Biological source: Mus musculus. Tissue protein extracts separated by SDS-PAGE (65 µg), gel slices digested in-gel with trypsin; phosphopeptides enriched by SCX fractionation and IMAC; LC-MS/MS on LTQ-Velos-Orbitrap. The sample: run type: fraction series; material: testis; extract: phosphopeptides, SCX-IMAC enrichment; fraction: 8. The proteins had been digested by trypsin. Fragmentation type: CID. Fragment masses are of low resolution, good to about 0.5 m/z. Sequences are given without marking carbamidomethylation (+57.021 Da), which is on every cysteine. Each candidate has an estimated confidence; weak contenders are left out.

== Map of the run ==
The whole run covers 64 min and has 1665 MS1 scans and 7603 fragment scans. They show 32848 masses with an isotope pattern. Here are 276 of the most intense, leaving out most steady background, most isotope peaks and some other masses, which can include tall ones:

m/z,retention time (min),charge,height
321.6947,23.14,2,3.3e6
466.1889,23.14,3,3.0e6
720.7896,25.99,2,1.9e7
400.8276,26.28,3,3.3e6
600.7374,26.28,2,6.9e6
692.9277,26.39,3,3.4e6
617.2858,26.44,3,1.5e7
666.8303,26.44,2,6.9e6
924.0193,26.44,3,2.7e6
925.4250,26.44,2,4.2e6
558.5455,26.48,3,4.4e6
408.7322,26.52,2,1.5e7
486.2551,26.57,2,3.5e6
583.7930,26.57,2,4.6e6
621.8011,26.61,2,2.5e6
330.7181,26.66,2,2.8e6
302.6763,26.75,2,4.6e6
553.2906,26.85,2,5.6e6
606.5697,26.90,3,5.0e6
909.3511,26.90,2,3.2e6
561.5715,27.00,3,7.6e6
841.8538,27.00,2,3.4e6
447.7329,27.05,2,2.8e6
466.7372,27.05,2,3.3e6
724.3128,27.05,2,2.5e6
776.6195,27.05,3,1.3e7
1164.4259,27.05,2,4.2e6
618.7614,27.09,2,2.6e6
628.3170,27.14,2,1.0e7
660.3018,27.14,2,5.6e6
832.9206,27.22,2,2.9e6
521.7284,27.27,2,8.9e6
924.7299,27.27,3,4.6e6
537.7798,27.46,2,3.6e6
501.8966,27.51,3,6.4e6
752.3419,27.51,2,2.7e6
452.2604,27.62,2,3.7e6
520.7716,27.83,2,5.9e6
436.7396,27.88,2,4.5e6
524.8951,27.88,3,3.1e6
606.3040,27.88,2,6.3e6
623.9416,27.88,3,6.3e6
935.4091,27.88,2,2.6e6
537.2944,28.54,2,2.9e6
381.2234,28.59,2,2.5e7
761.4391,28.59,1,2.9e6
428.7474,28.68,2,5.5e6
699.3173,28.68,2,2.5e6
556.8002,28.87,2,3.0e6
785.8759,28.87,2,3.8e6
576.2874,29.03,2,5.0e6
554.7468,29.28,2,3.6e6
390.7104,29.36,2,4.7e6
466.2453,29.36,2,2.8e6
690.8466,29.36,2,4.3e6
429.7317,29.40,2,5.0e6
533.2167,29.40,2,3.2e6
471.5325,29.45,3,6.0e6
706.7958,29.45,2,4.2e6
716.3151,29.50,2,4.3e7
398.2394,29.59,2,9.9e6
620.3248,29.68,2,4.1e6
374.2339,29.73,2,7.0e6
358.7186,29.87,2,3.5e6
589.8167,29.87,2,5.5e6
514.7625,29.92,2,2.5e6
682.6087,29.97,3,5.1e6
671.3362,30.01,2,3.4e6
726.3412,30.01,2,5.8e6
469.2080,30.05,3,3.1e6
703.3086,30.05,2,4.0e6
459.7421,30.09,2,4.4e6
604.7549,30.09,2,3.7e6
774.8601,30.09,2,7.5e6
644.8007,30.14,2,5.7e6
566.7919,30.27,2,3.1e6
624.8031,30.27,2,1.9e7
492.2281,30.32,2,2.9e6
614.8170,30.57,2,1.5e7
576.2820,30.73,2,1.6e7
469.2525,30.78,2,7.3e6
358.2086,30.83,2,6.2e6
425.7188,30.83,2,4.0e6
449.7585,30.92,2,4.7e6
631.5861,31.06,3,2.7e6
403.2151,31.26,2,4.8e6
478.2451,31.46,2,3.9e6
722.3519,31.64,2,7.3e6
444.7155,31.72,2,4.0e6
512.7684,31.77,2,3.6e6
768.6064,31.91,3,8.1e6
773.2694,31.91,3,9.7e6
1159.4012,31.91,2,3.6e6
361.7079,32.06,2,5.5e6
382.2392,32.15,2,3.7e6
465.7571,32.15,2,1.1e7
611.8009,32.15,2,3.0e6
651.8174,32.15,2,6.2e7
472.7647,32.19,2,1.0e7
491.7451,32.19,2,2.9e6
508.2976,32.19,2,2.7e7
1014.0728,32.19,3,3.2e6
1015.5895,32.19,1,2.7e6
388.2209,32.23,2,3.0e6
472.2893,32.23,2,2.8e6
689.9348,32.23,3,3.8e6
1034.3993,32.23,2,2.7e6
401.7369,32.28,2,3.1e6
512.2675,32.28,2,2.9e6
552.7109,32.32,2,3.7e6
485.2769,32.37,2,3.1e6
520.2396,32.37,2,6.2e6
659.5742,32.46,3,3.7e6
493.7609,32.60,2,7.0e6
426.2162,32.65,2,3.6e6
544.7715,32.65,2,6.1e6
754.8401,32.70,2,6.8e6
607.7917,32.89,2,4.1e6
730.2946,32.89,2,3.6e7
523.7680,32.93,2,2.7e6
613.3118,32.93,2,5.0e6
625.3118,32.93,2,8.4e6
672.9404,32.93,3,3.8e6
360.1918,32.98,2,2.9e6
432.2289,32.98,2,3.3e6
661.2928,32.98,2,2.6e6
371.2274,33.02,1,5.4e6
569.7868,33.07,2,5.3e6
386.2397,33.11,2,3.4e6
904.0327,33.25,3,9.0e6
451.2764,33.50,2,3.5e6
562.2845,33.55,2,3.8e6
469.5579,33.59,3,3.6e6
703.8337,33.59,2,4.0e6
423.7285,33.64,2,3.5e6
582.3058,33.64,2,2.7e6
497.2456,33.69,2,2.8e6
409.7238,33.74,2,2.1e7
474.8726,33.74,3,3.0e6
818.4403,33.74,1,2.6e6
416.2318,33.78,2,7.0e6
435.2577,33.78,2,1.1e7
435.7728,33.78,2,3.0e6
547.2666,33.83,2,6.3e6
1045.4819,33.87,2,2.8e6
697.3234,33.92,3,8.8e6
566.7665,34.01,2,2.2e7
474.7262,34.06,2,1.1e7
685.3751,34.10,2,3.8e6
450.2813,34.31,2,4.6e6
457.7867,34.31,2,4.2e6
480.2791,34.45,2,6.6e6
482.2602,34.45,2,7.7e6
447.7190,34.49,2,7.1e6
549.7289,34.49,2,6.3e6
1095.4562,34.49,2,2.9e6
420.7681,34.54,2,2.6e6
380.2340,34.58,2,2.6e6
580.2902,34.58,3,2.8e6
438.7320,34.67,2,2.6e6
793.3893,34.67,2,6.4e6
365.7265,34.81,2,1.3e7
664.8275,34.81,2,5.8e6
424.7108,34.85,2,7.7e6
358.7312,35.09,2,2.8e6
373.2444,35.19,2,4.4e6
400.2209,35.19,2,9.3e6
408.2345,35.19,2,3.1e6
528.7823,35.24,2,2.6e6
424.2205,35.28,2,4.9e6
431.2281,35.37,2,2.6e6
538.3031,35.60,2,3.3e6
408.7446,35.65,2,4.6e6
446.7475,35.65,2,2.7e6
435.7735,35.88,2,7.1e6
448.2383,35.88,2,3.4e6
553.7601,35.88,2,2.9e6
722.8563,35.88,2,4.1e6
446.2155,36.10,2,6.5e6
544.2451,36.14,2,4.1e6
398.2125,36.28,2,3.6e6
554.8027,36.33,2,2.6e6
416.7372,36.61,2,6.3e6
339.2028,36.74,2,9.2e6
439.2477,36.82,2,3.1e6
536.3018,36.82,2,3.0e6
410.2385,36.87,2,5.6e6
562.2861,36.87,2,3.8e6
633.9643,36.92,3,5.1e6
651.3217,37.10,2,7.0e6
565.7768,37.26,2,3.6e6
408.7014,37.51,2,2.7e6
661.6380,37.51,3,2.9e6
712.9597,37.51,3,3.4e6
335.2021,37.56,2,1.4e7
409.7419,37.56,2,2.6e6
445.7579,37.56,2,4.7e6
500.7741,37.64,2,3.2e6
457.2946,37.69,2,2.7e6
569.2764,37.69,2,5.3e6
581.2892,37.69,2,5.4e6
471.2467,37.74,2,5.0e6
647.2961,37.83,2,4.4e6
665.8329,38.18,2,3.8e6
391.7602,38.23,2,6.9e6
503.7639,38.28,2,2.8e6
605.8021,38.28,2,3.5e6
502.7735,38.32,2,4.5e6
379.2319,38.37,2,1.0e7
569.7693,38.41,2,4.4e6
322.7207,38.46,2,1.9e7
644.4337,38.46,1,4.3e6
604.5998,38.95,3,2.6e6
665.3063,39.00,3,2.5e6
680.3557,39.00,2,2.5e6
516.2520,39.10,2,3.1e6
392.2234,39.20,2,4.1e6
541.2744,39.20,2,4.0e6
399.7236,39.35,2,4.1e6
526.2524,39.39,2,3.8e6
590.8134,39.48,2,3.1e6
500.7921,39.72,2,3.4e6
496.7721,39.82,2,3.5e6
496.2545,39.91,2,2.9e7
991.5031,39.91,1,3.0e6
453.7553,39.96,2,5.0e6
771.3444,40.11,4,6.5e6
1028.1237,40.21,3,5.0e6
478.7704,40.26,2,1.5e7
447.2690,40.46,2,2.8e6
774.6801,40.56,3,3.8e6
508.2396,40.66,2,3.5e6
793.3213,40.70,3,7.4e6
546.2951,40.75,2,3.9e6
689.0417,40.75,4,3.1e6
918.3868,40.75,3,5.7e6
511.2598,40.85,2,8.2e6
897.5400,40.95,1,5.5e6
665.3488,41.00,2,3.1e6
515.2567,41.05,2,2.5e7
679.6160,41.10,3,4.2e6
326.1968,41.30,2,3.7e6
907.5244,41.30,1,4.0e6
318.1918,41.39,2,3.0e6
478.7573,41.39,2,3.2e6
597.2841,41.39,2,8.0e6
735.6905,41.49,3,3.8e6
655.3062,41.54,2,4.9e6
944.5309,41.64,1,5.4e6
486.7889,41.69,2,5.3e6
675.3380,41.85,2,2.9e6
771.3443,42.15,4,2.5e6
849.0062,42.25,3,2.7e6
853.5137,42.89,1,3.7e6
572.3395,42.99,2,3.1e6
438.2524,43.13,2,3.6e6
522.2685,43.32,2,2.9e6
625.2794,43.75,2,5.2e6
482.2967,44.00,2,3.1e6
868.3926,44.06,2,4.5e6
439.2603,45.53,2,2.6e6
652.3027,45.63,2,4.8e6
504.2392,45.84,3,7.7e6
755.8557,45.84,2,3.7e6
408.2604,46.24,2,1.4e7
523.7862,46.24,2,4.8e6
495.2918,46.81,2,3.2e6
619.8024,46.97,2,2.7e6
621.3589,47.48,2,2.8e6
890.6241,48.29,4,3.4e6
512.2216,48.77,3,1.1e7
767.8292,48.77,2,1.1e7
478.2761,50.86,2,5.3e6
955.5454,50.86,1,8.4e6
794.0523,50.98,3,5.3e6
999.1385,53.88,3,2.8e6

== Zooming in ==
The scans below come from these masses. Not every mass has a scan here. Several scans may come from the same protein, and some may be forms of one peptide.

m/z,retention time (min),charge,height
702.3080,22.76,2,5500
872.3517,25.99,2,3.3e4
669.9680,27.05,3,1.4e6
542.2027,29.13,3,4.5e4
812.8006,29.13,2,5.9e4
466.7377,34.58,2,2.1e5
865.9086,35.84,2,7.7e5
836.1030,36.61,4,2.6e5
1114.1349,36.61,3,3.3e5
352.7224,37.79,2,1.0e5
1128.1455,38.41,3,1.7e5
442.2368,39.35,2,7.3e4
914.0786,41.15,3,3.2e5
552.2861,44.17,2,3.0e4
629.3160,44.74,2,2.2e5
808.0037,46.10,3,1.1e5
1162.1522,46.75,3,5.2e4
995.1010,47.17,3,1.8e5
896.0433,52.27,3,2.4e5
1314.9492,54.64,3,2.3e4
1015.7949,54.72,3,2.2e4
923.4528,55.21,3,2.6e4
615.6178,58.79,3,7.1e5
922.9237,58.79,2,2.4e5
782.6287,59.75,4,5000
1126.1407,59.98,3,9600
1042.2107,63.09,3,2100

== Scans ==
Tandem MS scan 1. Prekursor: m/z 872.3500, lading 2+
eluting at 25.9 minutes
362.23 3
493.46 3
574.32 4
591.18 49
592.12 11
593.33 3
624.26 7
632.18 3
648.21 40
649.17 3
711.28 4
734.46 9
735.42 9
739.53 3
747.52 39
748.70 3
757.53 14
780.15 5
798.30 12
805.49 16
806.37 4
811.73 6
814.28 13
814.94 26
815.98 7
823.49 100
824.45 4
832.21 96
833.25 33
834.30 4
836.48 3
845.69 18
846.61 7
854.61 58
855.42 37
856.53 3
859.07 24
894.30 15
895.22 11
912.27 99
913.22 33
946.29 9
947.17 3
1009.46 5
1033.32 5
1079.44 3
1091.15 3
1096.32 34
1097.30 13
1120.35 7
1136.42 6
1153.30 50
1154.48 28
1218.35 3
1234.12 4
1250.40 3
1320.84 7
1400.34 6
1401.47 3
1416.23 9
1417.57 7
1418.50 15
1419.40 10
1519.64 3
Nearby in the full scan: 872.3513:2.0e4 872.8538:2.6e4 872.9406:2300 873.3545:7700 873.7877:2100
Possible identities: {"HSTPSNSSNPSGPPS[+79.9663]PN": "99%"}
Fragment annotation: y5 at 591.18, y6 +G at 648.21, y8 +PS at 832.21, y9 +N at 946.29, y10 +S at 1033.32, y11 +S at 1120.35, y14 +PSN at 1418.50, y15 +T at 1519.64, b6 at 624.26, b7 +S at 711.28, b8 +S at 798.30, b9 +N at 912.27, b10 +P at 1009.46, b11 +S at 1096.32, b12 +G at 1153.30, b13 +P at 1250.40, y8-H2O at 814.28, b9-H2O at 894.30, b11-NH3 at 1079.44, b16-H3PO4++ or b15++ at 757.53, parent-H3PO4++ at 823.49, y5 isotope at 592.12, y6 isotope at 649.17, y8 isotope at 833.25, b9-H2O isotope at 895.22, b9 isotope at 913.22, y9 isotope at 947.17, b11 isotope at 1097.30, b12 isotope at 1154.48, y14 isotope at 1419.40

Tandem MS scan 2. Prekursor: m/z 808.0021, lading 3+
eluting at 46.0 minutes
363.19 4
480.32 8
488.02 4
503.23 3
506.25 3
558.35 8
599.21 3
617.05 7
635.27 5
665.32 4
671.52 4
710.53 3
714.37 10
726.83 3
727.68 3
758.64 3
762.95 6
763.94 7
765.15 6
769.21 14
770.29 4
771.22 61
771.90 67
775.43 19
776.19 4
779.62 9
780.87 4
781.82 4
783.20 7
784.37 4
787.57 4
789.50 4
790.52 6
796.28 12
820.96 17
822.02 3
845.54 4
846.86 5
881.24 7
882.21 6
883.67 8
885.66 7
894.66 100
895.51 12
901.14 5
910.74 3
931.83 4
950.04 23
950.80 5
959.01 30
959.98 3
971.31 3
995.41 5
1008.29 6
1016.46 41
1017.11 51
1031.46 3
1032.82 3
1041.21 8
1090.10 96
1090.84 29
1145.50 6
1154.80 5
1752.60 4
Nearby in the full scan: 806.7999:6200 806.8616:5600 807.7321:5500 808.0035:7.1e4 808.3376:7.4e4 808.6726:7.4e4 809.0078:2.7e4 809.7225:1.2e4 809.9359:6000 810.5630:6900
Possible identities: {"GGEFDEFVNDDT[+79.9663]DDDLPVSKK": "70%", "GGEFDEFVNDDTDDDLPVS[+79.9663]KK": "25%"}
Same sequence; the site is what is uncertain.
Fragment annotation under the best match: y5 at 558.35, y6 +L at 671.52, y9 +DDD at 1016.46, y10++ +T[+79.9663] at 599.21, y12++ +DD at 714.37, y13++ +N at 771.22, y14++ +V at 820.96, y15++ +F at 894.66, y16++ +E at 959.01, y18++ +FD at 1090.10, b5 at 506.25, b6 +E at 635.27, b8 +FV at 881.24, b9 +N at 995.41, y12-H3PO4++ at 665.32, y15-H3PO4++ at 845.54, y16-H2O++ at 950.04, y18-H3PO4++ at 1041.21, b16-H3PO4++ at 883.67, parent-H3PO4+++ at 775.43

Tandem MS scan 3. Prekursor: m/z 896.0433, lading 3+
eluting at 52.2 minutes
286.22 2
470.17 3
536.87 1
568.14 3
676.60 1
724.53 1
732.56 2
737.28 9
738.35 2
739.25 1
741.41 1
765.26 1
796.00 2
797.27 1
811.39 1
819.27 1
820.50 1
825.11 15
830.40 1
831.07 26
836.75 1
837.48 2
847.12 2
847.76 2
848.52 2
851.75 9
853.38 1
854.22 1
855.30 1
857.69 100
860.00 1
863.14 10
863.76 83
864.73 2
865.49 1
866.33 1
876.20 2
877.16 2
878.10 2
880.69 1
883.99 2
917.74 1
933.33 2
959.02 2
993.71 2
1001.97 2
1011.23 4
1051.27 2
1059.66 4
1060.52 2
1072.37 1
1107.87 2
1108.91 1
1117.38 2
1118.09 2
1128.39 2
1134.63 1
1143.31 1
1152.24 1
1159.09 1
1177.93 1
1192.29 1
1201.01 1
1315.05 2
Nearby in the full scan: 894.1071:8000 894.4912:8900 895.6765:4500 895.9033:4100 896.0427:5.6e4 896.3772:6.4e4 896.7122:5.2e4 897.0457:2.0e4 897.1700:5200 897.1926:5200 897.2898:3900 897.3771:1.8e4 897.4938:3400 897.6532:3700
Possible identities: {"RES[+79.9663]DSS[+79.9663]LGTLEEDELKPCFWK": "40%", "RES[+79.9663]DS[+79.9663]SLGTLEEDELKPCFWK": "40%"}
Same sequence; the site is what is uncertain.
Fragment annotation under the best match: y5 at 737.28, y15++ at 933.33, b4 at 568.14, y17-H3PO4++ at 1011.23, b4-H3PO4 at 470.17, parent-H3PO4+++ at 863.76, y5 isotope at 738.35

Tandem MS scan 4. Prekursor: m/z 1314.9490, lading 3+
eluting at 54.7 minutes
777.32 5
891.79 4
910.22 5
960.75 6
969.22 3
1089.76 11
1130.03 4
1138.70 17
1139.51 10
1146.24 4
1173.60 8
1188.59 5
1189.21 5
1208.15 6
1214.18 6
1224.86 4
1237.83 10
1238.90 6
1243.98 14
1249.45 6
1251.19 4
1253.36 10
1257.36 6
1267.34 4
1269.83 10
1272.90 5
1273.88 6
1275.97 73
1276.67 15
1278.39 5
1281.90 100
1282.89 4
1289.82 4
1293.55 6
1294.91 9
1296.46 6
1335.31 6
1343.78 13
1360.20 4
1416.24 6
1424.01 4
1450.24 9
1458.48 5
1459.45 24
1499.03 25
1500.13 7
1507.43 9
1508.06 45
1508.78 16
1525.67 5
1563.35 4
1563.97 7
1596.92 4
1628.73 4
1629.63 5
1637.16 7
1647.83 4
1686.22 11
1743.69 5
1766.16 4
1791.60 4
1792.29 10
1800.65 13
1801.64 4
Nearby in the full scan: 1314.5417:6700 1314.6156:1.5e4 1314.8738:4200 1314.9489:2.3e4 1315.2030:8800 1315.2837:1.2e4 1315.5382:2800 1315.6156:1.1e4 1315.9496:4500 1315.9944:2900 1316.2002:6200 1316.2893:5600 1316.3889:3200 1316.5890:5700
Possible identities: {"DGEGPDNLEPACPLSLPLQGNHTAADMYLSPLRS[+79.9663]PK as its M+2 isotope": "50%", "DGEGPDNLEPACPLSLPLQGNHTAADMYLS[+79.9663]PLRSPK as its M+2 isotope": "20%", "DGEGPDN[+0.9840]LEPACPLSLPLQGNHTAADMYLSPLRS[+79.9663]PK as its M+1 isotope": "15%", "DGEGPDNLEPACPLSLPLQGN[+0.9840]HTAADMYLSPLRS[+79.9663]PK as its M+1 isotope": "5%"}
Fragment annotation under the best match: y6 at 777.32, y14 at 1629.63, y20++ at 1138.70, y24++ at 1343.78, y26++ +AC at 1459.45, y27++ +P at 1508.06, y29++ +LE at 1628.73, y30++ +N at 1686.22, y32++ +PD at 1792.29, y35+++ +GEG at 1275.97, b25++ at 1278.39, y10-H3PO4 at 1173.60, y21-H3PO4++ at 1146.24, y26-H2O++ at 1450.24, b34-H3PO4++ at 1800.65, y20-H3PO4++ or y19++ at 1089.76, y24-H3PO4++ or y23++ at 1294.91, parent-H3PO4+++ at 1281.90

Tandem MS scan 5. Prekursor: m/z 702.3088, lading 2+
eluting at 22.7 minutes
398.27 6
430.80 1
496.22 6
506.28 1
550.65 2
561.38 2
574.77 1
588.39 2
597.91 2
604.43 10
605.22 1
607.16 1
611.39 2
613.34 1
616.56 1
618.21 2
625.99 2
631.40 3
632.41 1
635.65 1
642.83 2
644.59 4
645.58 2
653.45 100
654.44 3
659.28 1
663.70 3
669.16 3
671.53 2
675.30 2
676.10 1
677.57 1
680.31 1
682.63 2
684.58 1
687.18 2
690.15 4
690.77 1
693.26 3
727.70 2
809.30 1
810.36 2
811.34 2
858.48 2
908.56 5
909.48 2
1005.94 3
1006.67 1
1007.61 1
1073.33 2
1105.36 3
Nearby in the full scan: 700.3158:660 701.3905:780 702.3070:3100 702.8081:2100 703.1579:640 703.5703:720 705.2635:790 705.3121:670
Possible identities: {"AKVVSQS[+79.9663]QPGS[+79.9663]R": "50%", "AKVVS[+79.9663]QSQPGS[+79.9663]R": "50%"}
Same sequence; the site is what is uncertain.
Fragment annotation under the best match: y4 at 496.22, y9 at 1105.36, y6-H3PO4 at 693.26, parent-H3PO4++ at 653.45

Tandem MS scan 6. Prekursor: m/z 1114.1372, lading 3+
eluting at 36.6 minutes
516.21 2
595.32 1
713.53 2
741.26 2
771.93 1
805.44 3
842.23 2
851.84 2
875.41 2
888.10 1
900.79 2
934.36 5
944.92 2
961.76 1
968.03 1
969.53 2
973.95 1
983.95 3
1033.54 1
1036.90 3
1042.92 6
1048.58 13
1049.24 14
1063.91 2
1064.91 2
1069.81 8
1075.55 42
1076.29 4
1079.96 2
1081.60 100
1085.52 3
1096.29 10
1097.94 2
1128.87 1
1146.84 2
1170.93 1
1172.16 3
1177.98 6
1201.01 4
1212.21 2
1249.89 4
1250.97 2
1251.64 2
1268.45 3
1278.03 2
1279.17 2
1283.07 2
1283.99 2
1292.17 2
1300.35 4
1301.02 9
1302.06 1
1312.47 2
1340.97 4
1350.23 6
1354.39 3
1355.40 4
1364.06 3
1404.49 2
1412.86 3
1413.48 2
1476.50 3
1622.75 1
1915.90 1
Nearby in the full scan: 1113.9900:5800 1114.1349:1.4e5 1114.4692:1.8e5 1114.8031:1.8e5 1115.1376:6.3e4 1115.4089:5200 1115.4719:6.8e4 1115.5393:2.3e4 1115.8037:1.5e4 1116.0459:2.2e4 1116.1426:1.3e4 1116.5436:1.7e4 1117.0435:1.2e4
Possible identities: {"GLNEEVVTGSGKNS[+79.9663]WKS[+79.9663]ETEGGESSDSQGPK": "75%", "GLNEEVVTGSGKNS[+79.9663]WKSET[+79.9663]EGGESSDSQGPK": "15%", "GLNEEVVTGS[+79.9663]GKNSWKS[+79.9663]ETEGGESSDSQGPK": "5%"}
Same sequence; the site is what is uncertain.
Fragment annotation under the best match: y5 at 516.21, y8 +SSD at 805.44, y9 +E at 934.36, y11 +GG at 1048.58, y16++ at 851.84, y19++ +NS[+79.9663]W at 1085.52, y21++ +GK at 1177.98, y25++ at 1350.23, b7 at 741.26, y23-H3PO4++ at 1201.01, y24-H3PO4++ at 1251.64, b20-H3PO4++ at 1097.94, b26-H3PO4++ at 1364.06, parent-H3PO4+++ at 1081.60

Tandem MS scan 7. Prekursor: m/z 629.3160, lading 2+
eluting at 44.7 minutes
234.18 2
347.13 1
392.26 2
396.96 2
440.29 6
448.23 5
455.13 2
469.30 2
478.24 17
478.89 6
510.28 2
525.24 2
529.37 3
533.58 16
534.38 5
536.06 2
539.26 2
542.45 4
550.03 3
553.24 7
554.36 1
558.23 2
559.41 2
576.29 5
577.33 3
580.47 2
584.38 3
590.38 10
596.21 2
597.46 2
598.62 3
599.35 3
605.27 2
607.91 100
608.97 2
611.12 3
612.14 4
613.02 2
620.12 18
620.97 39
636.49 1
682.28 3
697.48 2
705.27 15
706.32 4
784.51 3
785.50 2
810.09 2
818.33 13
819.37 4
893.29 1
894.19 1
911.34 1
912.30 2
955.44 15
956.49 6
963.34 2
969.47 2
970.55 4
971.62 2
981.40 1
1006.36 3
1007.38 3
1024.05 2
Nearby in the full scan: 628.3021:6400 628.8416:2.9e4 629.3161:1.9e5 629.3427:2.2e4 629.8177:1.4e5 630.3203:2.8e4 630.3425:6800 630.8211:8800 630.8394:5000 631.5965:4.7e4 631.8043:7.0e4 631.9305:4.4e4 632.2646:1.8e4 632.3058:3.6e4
Possible identities: {"[+43.0058]-MQHLEQTLSK": "90%"}
Fragment annotation: y2 +SK at 234.18, y4 +TL at 448.23, y5 +Q at 576.29, y6 +E at 705.27, y7 +L at 818.33, y8 +H at 955.44, y8++ at 478.24, y9++ +Q at 542.45, b4 at 553.24, b5 +E at 682.28, b7 +QT at 911.34, b8-H2O at 1006.36, a4 at 525.24, parent-H2O++ at 620.12, b4 isotope at 554.36, y6 isotope at 706.32, y7 isotope at 819.37, y8 isotope at 956.49

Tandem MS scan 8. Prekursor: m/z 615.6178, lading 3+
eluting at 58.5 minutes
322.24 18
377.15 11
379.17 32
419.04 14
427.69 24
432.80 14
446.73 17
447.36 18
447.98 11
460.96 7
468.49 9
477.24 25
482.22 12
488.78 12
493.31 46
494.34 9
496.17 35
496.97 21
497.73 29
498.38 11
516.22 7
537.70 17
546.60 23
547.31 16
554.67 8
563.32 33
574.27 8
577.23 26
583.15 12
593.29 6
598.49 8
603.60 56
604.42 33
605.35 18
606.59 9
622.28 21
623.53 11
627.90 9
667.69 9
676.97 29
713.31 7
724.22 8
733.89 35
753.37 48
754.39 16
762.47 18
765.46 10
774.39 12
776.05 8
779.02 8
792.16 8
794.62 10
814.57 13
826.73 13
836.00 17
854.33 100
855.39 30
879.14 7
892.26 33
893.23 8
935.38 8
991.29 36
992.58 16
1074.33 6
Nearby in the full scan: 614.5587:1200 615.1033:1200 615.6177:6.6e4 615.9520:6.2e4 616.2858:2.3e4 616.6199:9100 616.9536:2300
Possible identities: {"AKT[+79.9663]PDWLVTMENGFR": "99%"}
Fragment annotation: y2 +FR at 322.24, y3 +G at 379.17, y4 +N at 493.31, y5 +E at 622.28, y6 +M at 753.37, y6++ at 377.15, y7 +T at 854.33, y7++ at 427.69, y8++ +V at 477.24, b5 at 593.29, b7 +WL at 892.26, b7++ at 446.73, b8 +V at 991.29, b8++ at 496.17, b9++ +T at 546.60, b11++ +ME at 676.97, b12++ +N at 733.89, b13++ +G at 762.47, b14++ +F at 836.00, y13-H3PO4++ at 774.39, b9-H2O at 1074.33, b9-H3PO4++ at 497.73, b10-H3PO4++ at 563.32, b11-H3PO4++ at 627.90, b13-H3PO4++ at 713.31, parent-H3PO4+++ at 583.15, y4 isotope at 494.34, y6 isotope at 754.39, y7 isotope at 855.39, b7 isotope at 893.23

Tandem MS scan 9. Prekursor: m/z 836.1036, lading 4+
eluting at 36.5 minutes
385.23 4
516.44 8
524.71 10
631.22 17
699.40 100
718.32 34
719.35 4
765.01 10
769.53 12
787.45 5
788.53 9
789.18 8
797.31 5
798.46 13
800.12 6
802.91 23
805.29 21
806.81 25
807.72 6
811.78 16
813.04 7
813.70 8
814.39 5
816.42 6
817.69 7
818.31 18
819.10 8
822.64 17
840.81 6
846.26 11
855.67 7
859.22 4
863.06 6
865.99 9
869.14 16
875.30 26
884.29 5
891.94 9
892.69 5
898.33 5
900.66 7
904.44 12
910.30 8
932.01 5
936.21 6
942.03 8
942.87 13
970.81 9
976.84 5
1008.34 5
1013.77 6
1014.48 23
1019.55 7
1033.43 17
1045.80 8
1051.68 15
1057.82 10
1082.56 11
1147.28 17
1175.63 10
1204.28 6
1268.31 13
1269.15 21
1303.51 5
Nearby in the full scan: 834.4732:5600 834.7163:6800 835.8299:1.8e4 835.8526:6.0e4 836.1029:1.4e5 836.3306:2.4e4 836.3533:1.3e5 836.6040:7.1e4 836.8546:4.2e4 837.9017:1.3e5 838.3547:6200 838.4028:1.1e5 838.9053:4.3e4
Possible identities: {"GLNEEVVT[+79.9663]GSGKNS[+79.9663]WKSETEGGESSDSQGPK as its M+1 isotope": "20%", "GLNEEVVTGS[+79.9663]GKNS[+79.9663]WKSETEGGESSDSQGPK as its M+1 isotope": "15%", "GLNEEVVT[+79.9663]GS[+79.9663]GKNSWKSETEGGESSDSQGPK as its M+1 isotope": "15%", "GLNEEVVT[+79.9663]GSGKNSWKS[+79.9663]ETEGGESSDSQGPK as its M+1 isotope": "10%"}
Same sequence; the site is what is uncertain.
Fragment annotation under the best match: y5 at 516.44, y6 +D at 631.22, y7 +S at 718.32, y8 +S at 805.29, y19++ at 1045.80, y28+++ at 1019.55, b19++ at 1082.56, b20++ +E at 1147.28, b20+++ at 765.01, b21++ +G at 1175.63, b22++ +G at 1204.28, b23++ +E at 1268.31, b23+++ at 846.26, y8-H2O at 787.45, y16-H2O++ or b22+++ at 802.91, b24+++ or b16-H3PO4++ at 875.30, b19-H3PO4++ or b29+++ at 1033.43, y7 isotope at 719.35

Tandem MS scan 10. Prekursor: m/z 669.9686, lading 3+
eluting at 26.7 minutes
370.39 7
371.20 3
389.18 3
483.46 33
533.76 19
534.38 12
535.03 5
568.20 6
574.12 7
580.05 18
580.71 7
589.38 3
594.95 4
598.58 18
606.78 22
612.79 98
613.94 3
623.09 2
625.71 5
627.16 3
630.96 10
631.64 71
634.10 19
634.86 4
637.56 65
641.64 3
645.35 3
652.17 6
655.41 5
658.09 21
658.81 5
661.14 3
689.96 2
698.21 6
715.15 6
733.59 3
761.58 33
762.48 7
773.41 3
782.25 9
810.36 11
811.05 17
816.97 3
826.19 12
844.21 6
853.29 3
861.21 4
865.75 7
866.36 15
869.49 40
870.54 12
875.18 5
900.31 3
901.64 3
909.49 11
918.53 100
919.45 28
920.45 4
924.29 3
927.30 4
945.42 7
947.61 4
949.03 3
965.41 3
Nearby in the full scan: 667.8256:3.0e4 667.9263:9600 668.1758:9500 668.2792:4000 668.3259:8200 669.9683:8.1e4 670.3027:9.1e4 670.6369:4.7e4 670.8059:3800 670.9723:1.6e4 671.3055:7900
Possible identities: {"TASEGS[+79.9663]EAETPEAPKQPAK": "70%", "TASEGSEAET[+79.9663]PEAPKQPAK": "30%"}
Same sequence; the site is what is uncertain.
Fragment annotation under the best match: y9 at 965.41, y9++ at 483.46, y10++ +T at 533.76, y11++ +E at 598.58, y12++ +A at 634.10, y14++ +S[+79.9663]E at 782.25, y15++ +G at 810.36, y17++ +SE at 918.53, y17+++ at 612.79, b4 at 389.18, y15-H3PO4++ at 761.58, y16-H3PO4++ at 826.19, y17-H3PO4++ at 869.49, y17-H2O++ at 909.49, parent-H3PO4+++ at 637.56

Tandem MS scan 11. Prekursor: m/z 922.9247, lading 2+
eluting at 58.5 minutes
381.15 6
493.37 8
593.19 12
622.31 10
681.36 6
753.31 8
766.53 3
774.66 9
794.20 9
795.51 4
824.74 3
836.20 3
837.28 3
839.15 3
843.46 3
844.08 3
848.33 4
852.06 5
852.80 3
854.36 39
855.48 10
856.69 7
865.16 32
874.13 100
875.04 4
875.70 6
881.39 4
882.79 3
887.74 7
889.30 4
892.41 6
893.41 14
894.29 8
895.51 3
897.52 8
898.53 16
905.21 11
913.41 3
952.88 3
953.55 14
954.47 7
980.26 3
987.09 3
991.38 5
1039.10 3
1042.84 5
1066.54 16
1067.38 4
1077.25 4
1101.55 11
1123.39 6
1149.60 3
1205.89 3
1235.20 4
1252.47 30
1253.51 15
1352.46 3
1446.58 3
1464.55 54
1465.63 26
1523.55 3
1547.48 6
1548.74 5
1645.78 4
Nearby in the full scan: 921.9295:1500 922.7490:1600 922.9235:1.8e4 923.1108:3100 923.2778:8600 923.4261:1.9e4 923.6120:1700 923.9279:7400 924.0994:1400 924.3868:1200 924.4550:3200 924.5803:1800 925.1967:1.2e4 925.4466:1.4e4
Same neutral mass as scan 8, in a different charge state and at about the same time. The peaks in common include that scan's b5, b7, b8, y4, y5, y6 and y7.
Possible identities: {"AKT[+79.9663]PDWLVTMENGFR": "99%"}
Fragment annotation: y4 at 493.37, y5 +E at 622.31, y6 +M at 753.31, y7 +T at 854.36, y8 +V at 953.55, y9 +L at 1066.54, y10 +W at 1252.47, y12 +PD at 1464.55, y13 +T[+79.9663] at 1645.78, b3 +AKT[+79.9663] at 381.15, b5 +PD at 593.19, b7 +WL at 892.41, b8 +V at 991.38, b11 +TME at 1352.46, b13 +NG at 1523.55, y7-NH3 at 837.28, y12-H2O at 1446.58, y13-H3PO4++ at 774.66, b6-H3PO4 at 681.36, b8-H3PO4 at 893.41, parent-H3PO4++ at 874.13, y7 isotope at 855.48, b8-H3PO4 isotope at 894.29, y8 isotope at 954.47, y9 isotope at 1067.38, y10 isotope at 1253.51, y12 isotope at 1465.63

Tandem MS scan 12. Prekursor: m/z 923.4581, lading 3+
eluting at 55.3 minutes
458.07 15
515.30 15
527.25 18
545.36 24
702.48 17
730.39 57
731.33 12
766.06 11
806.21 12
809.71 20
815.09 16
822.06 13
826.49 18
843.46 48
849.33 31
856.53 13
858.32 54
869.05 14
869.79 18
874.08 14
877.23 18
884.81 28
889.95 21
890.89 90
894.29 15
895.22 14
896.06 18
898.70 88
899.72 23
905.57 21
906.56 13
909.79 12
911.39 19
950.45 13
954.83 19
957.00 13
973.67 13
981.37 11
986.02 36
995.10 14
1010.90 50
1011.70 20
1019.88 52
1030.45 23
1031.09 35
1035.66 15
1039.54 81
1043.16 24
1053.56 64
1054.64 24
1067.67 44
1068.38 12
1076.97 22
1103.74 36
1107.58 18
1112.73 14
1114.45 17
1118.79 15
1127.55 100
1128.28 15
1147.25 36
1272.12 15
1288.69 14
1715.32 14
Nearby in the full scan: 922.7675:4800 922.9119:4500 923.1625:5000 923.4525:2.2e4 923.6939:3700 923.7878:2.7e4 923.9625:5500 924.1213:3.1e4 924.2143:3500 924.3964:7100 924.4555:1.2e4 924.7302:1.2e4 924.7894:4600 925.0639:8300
Possible identities: {"LHYTPPLQS[+79.9663]PITDGDPLLGQSPWR": "85%"}
Fragment annotation: y3 +PWR at 458.07, y4 +S at 545.36, y6 +GQ at 730.39, y7 +L at 843.46, y9 +PL at 1053.56, y16++ at 909.79, y20++ at 1127.55, b4 at 515.30, b8 at 950.45, b18++ at 1019.88, b20++ +GQ at 1112.73, y9-H2O at 1035.66, y20-H2O++ at 1118.79, b15-H3PO4++ at 809.71, b15-H2O++ at 849.33, b19-H2O++ at 1039.54, b20-H2O++ at 1103.74, b21-H2O++ at 1147.25, b23-H2O++ at 1288.69, y4-H2O or y9++ at 527.25, y15++ or y7-NH3 at 826.49, b15++ or b16-H3PO4++ at 858.32, y18++ or y19-H3PO4++ at 1030.45, parent-H3PO4+++ at 890.89, y6 isotope at 731.33, y9 isotope at 1054.64

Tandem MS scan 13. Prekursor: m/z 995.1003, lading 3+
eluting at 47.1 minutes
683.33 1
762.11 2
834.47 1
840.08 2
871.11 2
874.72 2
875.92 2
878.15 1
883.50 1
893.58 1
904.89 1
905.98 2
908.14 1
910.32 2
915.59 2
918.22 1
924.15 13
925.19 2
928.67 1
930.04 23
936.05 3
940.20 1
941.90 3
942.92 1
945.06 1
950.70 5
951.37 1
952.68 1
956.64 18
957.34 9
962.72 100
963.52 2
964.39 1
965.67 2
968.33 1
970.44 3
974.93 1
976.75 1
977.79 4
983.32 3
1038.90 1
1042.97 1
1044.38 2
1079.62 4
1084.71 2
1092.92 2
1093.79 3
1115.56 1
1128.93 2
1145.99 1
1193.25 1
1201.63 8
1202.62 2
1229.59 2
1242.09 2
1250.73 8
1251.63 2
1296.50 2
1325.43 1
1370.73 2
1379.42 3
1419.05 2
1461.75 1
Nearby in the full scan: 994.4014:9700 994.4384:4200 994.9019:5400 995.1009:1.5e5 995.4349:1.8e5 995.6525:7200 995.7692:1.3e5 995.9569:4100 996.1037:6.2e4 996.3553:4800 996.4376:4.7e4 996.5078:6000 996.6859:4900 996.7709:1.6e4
Possible identities: {"TGTGS[+79.9663]PFAGNS[+79.9663]PAREGEQDAGSLKDVFK": "70%", "T[+79.9663]GTGSPFAGNS[+79.9663]PAREGEQDAGSLKDVFK": "15%", "TGT[+79.9663]GSPFAGNS[+79.9663]PAREGEQDAGSLKDVFK": "10%"}
Same sequence; the site is what is uncertain.
Fragment annotation under the best match: y14++ at 762.11, y17++ +PAR at 924.15, y20++ +GNS[+79.9663] at 1092.92, y23++ +PFA at 1250.73, b10 at 970.44, y23-H3PO4++ at 1201.63, parent-H3PO4+++ at 962.72

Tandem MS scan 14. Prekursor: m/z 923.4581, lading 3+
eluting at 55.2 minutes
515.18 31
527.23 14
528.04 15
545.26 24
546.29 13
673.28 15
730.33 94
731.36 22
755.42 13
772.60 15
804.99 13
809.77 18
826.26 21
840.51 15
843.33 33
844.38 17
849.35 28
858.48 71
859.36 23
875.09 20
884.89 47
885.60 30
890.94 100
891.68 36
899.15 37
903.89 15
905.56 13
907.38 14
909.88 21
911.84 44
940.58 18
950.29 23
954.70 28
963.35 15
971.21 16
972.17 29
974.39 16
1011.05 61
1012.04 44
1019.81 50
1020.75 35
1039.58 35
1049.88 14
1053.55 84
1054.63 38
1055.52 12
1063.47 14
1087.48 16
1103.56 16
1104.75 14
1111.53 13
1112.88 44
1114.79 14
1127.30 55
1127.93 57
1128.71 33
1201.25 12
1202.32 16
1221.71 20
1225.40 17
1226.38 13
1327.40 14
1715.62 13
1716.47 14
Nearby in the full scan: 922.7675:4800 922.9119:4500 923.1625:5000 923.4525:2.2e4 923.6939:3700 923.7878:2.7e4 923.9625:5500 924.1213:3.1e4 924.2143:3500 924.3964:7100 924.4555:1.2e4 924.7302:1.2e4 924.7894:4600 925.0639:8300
The same precursor as scan 12 and at about the same time. Recurring here: scan 12's b18++, b20++, y4, y6, y7, y9, y16++ and y20++.
Possible identities: {"LHYTPPLQS[+79.9663]PITDGDPLLGQSPWR": "85%"}
Fragment annotation: y4 at 545.26, y5 +Q at 673.28, y6 +G at 730.33, y7 +L at 843.33, y9 +PL at 1053.55, y16++ at 909.88, y17++ +Q at 974.39, y20++ +PPL at 1127.93, b4 at 515.18, b13++ at 772.60, b15 +GD at 1715.62, b15++ at 858.48, b16++ +P at 907.38, b17++ +L at 963.35, b18++ +L at 1019.81, b20++ +GQ at 1112.88, b15-H2O++ at 849.35, b18-H3PO4++ at 971.21, b18-H2O++ at 1011.05, b19-H2O++ at 1039.58, b20-H3PO4++ at 1063.47, b20-H2O++ at 1103.56, y4-H2O or y9++ at 527.23, parent-H3PO4+++ at 890.94, y6 isotope at 731.36, y7 isotope at 844.38, y9 isotope at 1054.63, b15 isotope at 1716.47

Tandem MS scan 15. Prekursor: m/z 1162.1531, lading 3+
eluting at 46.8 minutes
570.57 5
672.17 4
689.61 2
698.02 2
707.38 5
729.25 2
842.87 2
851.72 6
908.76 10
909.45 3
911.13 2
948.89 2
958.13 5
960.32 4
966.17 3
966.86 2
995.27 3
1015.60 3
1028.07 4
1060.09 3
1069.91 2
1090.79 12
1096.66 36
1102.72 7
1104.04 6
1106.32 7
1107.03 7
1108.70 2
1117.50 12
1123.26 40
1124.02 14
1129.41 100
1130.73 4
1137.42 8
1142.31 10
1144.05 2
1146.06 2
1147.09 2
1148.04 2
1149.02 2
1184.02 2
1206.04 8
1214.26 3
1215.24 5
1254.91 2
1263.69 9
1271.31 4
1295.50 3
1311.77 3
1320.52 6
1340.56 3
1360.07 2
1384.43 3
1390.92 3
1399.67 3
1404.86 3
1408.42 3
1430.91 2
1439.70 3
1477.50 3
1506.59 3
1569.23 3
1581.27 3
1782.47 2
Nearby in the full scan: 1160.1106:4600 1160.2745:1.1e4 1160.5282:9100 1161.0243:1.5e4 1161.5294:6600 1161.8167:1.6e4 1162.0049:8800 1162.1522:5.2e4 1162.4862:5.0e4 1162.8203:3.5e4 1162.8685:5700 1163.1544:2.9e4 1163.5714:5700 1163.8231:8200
Possible identities: {"GTFS[+79.9663]DQELDAQS[+79.9663]LDDEDDSLQHAVHPALNR as its M+1 isotope": "55%", "GT[+79.9663]FSDQELDAQS[+79.9663]LDDEDDSLQHAVHPALNR as its M+1 isotope": "40%"}
Same sequence; the site is what is uncertain.
Fragment annotation under the best match: y6 at 707.38, y10 at 1142.31, y16++ at 908.76, y21++ at 1206.04, y22++ +D at 1263.69, y24++ +EL at 1384.43, b15 at 1782.47, y25-H3PO4++ at 1399.67, b25-H3PO4++ at 1408.42, parent-H3PO4+++ at 1129.41

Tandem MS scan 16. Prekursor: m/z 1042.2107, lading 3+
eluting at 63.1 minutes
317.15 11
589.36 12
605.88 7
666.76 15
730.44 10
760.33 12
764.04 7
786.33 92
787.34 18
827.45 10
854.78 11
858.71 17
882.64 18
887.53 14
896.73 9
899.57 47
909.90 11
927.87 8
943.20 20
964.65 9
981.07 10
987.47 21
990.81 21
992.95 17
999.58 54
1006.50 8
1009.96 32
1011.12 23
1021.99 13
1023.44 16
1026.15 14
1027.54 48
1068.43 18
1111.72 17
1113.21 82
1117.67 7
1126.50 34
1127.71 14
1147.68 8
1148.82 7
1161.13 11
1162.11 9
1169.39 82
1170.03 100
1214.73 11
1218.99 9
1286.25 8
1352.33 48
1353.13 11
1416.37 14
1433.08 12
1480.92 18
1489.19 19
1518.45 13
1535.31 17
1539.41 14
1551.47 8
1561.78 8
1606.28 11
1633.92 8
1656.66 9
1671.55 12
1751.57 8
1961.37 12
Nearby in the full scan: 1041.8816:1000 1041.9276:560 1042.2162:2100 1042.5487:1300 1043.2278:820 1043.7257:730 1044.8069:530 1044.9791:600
Possible identities: unknown

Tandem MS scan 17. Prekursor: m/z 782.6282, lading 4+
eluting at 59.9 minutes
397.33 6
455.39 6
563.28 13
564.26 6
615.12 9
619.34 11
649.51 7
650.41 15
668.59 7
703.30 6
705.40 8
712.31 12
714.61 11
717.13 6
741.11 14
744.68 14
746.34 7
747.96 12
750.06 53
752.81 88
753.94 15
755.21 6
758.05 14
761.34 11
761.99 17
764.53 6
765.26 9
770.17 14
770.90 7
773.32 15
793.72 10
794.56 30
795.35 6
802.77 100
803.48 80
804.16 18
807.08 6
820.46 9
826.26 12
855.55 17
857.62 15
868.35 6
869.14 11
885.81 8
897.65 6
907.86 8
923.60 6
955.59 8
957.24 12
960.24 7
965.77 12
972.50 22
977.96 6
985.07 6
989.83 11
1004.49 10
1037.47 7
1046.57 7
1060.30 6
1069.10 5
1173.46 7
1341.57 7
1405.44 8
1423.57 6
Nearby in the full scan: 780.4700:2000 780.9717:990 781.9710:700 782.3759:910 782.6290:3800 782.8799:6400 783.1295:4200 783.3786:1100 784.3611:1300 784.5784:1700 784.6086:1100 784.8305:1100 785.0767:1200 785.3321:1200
Possible identities: {"IVLFDTLLEEYSVPN[+0.9840]KDNQEESGMEAR": "35%", "IVLFDTLLEEYSVPNKDN[+0.9840]QEESGMEAR": "30%", "IVLFDTLLEEYSVPNKDNQ[+0.9840]EESGMEAR": "20%"}
Same sequence; the site is what is uncertain.
Fragment annotation under the best match: y5 at 563.28, y6 +S at 650.41, y13++ at 755.21, y14++ +P at 803.48, y17++ +YSV at 977.96, b13++ at 761.99, b15++ +PN[+0.9840] at 868.35, b17++ +KD at 989.83, b18++ +N at 1046.57, y7-H2O at 761.34, y14-H2O++ at 794.56, b8-H2O at 897.65, b13-H2O++ at 752.81, y5 isotope at 564.26

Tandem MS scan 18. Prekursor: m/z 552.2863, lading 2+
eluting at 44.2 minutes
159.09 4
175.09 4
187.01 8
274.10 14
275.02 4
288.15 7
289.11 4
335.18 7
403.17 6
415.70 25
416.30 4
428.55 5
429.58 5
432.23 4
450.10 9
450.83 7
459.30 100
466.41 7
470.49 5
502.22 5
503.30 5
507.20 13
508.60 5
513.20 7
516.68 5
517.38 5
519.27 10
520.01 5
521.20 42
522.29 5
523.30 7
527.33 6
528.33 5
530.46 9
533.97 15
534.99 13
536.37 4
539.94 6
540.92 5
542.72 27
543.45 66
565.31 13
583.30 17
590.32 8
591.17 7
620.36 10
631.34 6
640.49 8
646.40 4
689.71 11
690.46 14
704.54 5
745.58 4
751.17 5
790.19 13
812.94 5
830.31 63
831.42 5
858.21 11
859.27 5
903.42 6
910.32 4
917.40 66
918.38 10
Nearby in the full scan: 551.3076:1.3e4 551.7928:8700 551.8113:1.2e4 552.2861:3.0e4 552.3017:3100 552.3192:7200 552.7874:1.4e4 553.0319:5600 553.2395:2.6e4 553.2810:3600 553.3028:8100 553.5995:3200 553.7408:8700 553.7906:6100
Possible identities: {"SVSPLVWCR": "99%"}
Fragment annotation: y1 +R at 175.09, y2 +C at 335.18, y3 +W at 521.20, y4 +V at 620.36, y6 +PL at 830.31, y6++ at 415.70, y7 +S at 917.40, y7++ at 459.30, b2 +SV at 187.01, b3 +S at 274.10, b6 +PLV at 583.30, b6-H2O at 565.31, parent-H2O++ at 543.45, y3 isotope at 522.29, y6 isotope at 831.42, y7 isotope at 918.38

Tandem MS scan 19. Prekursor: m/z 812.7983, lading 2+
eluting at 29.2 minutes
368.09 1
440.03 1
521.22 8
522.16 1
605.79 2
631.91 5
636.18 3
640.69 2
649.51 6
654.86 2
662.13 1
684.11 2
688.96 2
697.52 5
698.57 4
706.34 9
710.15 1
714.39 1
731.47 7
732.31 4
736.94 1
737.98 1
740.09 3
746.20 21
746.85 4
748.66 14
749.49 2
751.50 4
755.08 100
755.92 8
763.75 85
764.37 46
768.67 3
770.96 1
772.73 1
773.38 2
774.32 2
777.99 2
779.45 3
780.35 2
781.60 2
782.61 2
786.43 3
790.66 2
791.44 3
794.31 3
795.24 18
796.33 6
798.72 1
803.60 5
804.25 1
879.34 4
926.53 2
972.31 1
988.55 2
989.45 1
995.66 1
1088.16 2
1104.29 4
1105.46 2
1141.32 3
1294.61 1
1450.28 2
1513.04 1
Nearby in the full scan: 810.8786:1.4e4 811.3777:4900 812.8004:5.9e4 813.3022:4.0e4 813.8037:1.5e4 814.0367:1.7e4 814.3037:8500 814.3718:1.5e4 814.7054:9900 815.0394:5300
Possible identities: {"DNSS[+79.9663]FDKDDSQMR": "95%"}
Fragment annotation: y4 at 521.22, y5 +D at 636.18, y7 +KD at 879.34, y9 +FD at 1141.32, y12++ +NSS[+79.9663] at 755.08, b6 at 746.20, b9 +KDD at 1104.29, y12-H3PO4++ at 706.34, parent-H3PO4++ at 763.75, y4 isotope at 522.16, b9 isotope at 1105.46

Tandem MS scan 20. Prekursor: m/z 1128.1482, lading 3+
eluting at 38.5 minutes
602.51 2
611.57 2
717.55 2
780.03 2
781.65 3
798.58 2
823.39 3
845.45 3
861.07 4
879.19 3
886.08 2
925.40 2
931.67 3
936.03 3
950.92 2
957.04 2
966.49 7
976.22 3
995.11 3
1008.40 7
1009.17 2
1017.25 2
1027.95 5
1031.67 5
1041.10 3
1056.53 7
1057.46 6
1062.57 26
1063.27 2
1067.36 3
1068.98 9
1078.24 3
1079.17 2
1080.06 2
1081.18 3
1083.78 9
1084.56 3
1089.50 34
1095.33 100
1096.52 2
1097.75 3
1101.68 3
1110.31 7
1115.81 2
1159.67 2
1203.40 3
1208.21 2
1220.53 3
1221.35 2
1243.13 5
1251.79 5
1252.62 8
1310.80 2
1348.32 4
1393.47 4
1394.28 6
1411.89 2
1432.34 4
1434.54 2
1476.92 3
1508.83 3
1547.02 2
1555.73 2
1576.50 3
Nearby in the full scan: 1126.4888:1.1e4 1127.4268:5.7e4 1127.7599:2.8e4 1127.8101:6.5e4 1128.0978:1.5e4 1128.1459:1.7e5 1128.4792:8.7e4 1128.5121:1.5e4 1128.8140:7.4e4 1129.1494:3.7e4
Possible identities: {"GGGEGAS[+79.9663]PADARFPEDQTPITNS[+79.9663]PASAGDHVGR as its M+1 isotope": "70%", "GGGEGAS[+79.9663]PADARFPEDQT[+79.9663]PITNSPASAGDHVGR as its M+1 isotope": "10%", "GGGEGAS[+79.9663]PADARFPEDQTPIT[+79.9663]NSPASAGDHVGR as its M+1 isotope": "5%"}
Same sequence; the site is what is uncertain.
Fragment annotation under the best match: y10 at 966.49, b10 at 879.19, y17-H3PO4++ at 845.45, y31-H2O+++ at 1083.78, b14-H3PO4 at 1252.62, b23-H3PO4++ at 1159.67, y21-H3PO4++ or b12-NH3 at 1089.50, parent-H3PO4+++ at 1095.33

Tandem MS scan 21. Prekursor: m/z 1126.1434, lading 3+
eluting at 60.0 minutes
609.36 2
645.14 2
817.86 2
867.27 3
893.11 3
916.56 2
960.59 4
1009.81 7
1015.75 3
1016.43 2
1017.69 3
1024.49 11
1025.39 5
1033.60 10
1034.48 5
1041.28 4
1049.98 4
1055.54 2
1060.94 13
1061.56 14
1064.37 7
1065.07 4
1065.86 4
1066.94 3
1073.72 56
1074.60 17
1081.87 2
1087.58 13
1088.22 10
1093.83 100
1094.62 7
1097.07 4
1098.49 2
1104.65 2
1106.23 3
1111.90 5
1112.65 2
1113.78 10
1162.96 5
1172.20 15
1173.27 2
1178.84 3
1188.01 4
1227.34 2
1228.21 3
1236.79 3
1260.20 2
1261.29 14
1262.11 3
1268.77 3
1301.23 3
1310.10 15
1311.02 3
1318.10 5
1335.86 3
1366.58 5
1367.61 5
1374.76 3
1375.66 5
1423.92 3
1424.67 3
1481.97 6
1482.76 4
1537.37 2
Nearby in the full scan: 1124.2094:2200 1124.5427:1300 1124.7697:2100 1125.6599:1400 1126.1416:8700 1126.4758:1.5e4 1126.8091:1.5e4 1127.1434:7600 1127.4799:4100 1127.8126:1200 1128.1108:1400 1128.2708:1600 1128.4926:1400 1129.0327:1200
Possible identities: {"ASAGQDDIFEVPESVVS[+79.9663]DMEEERS[+79.9663]PSHLR": "70%", "ASAGQDDIFEVPES[+79.9663]VVSDMEEERS[+79.9663]PSHLR": "10%"}
Same sequence; the site is what is uncertain.
Fragment annotation under the best match: y5 at 609.36, y8 +ERS[+79.9663] at 1061.56, y19++ at 1172.20, y21++ +FE at 1310.10, y22++ +I at 1366.58, b7 at 645.14, y13-H3PO4++ at 817.86, y16-H3PO4++ at 960.59, y21-H3PO4++ at 1261.29, b10-H2O at 1016.43, b24-H3PO4++ at 1335.86, y18-H2O++ or y18-NH3++ at 1113.78, parent-H3PO4+++ at 1093.83

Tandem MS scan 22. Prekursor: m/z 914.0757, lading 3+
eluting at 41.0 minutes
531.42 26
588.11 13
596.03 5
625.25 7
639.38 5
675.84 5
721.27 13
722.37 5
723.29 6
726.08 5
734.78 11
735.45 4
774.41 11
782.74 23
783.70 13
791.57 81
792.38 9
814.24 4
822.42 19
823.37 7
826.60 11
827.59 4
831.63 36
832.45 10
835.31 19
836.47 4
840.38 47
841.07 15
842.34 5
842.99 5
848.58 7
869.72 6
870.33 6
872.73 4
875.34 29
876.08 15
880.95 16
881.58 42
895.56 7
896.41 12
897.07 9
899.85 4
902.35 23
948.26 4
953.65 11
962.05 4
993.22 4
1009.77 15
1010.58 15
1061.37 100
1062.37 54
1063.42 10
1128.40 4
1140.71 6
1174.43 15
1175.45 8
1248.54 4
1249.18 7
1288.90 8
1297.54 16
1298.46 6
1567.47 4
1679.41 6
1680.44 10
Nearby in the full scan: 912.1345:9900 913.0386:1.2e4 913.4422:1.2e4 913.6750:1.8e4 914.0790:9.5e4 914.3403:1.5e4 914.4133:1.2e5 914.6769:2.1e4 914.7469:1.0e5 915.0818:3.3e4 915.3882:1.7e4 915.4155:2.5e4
Possible identities: {"GGNNRGS[+79.9663]PGALSSDSELPENPYSQVK": "75%", "GGNNRGSPGALSS[+79.9663]DSELPENPYSQVK": "5%", "GGNNRGSPGALS[+79.9663]SDSELPENPYSQVK": "5%"}
Same sequence; the site is what is uncertain.
Fragment annotation under the best match: y6 at 721.27, y7 +N at 835.31, y10 +LPE at 1174.43, y16++ at 897.07, y24+++ at 876.08, b7 at 723.29, b10 +PGA at 948.26, b14++ at 675.84, b19++ at 953.65, b20++ +N at 1010.58, b25++ at 1297.54, b7-H3PO4 at 625.25, b16-H3PO4++ at 734.78, b17-H3PO4++ at 791.57, b25-H3PO4++ at 1248.54, b11++ or y9++ at 531.42, b17++ or y15++ at 840.38, b21-H3PO4++ or y19++ at 1009.77, b11 or y9 at 1061.37, parent-H3PO4+++ at 881.58, y7 isotope at 836.47, y10 isotope at 1175.45

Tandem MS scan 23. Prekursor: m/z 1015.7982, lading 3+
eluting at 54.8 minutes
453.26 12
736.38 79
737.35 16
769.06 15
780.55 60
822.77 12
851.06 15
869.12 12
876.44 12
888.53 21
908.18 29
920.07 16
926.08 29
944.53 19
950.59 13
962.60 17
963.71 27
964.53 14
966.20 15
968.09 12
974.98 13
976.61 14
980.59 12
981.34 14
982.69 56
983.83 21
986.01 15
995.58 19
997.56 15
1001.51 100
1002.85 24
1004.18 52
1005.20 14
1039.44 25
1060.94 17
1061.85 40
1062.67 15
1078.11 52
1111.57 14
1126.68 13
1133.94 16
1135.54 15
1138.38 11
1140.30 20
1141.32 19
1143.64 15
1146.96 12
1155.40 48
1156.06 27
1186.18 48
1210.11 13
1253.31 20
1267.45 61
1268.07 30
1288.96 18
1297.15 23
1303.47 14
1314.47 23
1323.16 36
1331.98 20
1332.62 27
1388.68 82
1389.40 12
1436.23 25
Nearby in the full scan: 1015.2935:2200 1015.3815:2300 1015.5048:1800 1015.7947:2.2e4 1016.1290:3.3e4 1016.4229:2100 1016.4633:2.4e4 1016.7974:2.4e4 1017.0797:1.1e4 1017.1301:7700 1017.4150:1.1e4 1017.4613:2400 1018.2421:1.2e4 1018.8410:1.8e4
Possible identities: {"[+43.0058]-LLLEYTDTSYEDKKYTMGDAPDYDR": "60%"}
Fragment annotation: y3 +YDR at 453.26, y6 +APD at 736.38, y9 +MGD at 1039.44, y10 +T at 1140.30, y11 +Y at 1303.47, y13++ +KK at 780.55, y18++ at 1078.11, y19++ +D at 1135.54, y20++ +T at 1186.18, y21++ +Y at 1267.45, y22++ +E at 1331.98, y22+++ at 888.53, y23++ +L at 1388.68, b16++ at 1004.18, b19++ +MGD at 1155.40, b22++ +APD at 1297.15, b15-H2O++ at 944.53, b24++ or y24-H2O++ at 1436.23, y6 isotope at 737.35

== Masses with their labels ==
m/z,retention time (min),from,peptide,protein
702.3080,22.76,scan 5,AKVVSQS[+79.9663]QPGS[+79.9663]R (site uncertain),Clasp1
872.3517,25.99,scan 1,HSTPSNSSNPSGPPS[+79.9663]PN,Cdc42bpb
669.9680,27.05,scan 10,TASEGS[+79.9663]EAETPEAPKQPAK (site uncertain),Larp7
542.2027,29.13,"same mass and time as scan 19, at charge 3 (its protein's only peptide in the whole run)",DNSS[+79.9663]FDKDDSQMR,R3hdm1 (rests on one peptide)
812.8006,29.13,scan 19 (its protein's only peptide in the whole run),DNSS[+79.9663]FDKDDSQMR,R3hdm1 (rests on one peptide)
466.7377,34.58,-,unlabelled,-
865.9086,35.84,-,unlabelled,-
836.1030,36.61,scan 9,GLNEEVVT[+79.9663]GSGKNS[+79.9663]WKSETEGGESSDSQGPK as its M+1 isotope (only a guess),"Ddx4, if the peptide is right"
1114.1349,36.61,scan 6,GLNEEVVTGSGKNS[+79.9663]WKS[+79.9663]ETEGGESSDSQGPK (site uncertain),Ddx4
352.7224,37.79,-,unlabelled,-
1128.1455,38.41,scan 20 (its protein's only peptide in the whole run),GGGEGAS[+79.9663]PADARFPEDQTPITNS[+79.9663]PASAGDHVGR as its M+1 isotope (site uncertain),Ccdc13 (rests on one peptide)
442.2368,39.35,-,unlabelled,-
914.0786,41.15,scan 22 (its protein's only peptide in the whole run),GGNNRGS[+79.9663]PGALSSDSELPENPYSQVK (site uncertain),Cgn (rests on one peptide)
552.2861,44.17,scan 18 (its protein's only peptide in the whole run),SVSPLVWCR,Slain2 (rests on one peptide)
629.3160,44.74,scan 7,[+43.0058]-MQHLEQTLSK,Serpina1a (or a close relative)
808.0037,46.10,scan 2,GGEFDEFVNDDT[+79.9663]DDDLPVSKK (site uncertain),Ctr9
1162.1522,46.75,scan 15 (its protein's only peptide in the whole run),GTFS[+79.9663]DQELDAQS[+79.9663]LDDEDDSLQHAVHPALNR as its M+1 isotope (site uncertain),Slain2 (rests on one peptide)
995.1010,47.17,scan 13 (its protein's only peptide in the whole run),TGTGS[+79.9663]PFAGNS[+79.9663]PAREGEQDAGSLKDVFK (site uncertain),Zc3h4 (rests on one peptide)
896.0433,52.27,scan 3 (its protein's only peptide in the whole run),RES[+79.9663]DSS[+79.9663]LGTLEEDELKPCFWK (only a guess),"Tex14, if the peptide is right (rests on one peptide)"
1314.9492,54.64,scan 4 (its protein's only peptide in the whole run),DGEGPDNLEPACPLSLPLQGNHTAADMYLSPLRS[+79.9663]PK as its M+2 isotope (modification uncertain),Rb1 (rests on one peptide)
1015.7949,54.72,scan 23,[+43.0058]-LLLEYTDTSYEDKKYTMGDAPDYDR (uncertain),"Gstm2, if the peptide is right"
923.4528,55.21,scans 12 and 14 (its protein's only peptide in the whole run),LHYTPPLQS[+79.9663]PITDGDPLLGQSPWR,Lin9 (rests on one peptide)
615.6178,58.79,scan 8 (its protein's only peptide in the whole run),AKT[+79.9663]PDWLVTMENGFR,Fam170a (rests on one peptide)
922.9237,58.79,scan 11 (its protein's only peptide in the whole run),AKT[+79.9663]PDWLVTMENGFR,Fam170a (rests on one peptide)
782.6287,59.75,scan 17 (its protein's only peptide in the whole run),IVLFDTLLEEYSVPN[+0.9840]KDNQEESGMEAR (site uncertain),Zmpste24 (rests on one peptide)
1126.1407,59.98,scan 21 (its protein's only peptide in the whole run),ASAGQDDIFEVPESVVS[+79.9663]DMEEERS[+79.9663]PSHLR (uncertain),"Rad9b, if the peptide is right (rests on one peptide)"
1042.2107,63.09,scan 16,unlabelled,-

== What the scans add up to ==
- Scans 15 and 18: 2 peptides of SLAIN motif-containing protein 2 (Slain2, Q8CI08). These scans cover residues 145-153 and 313-342 of its 581 residues.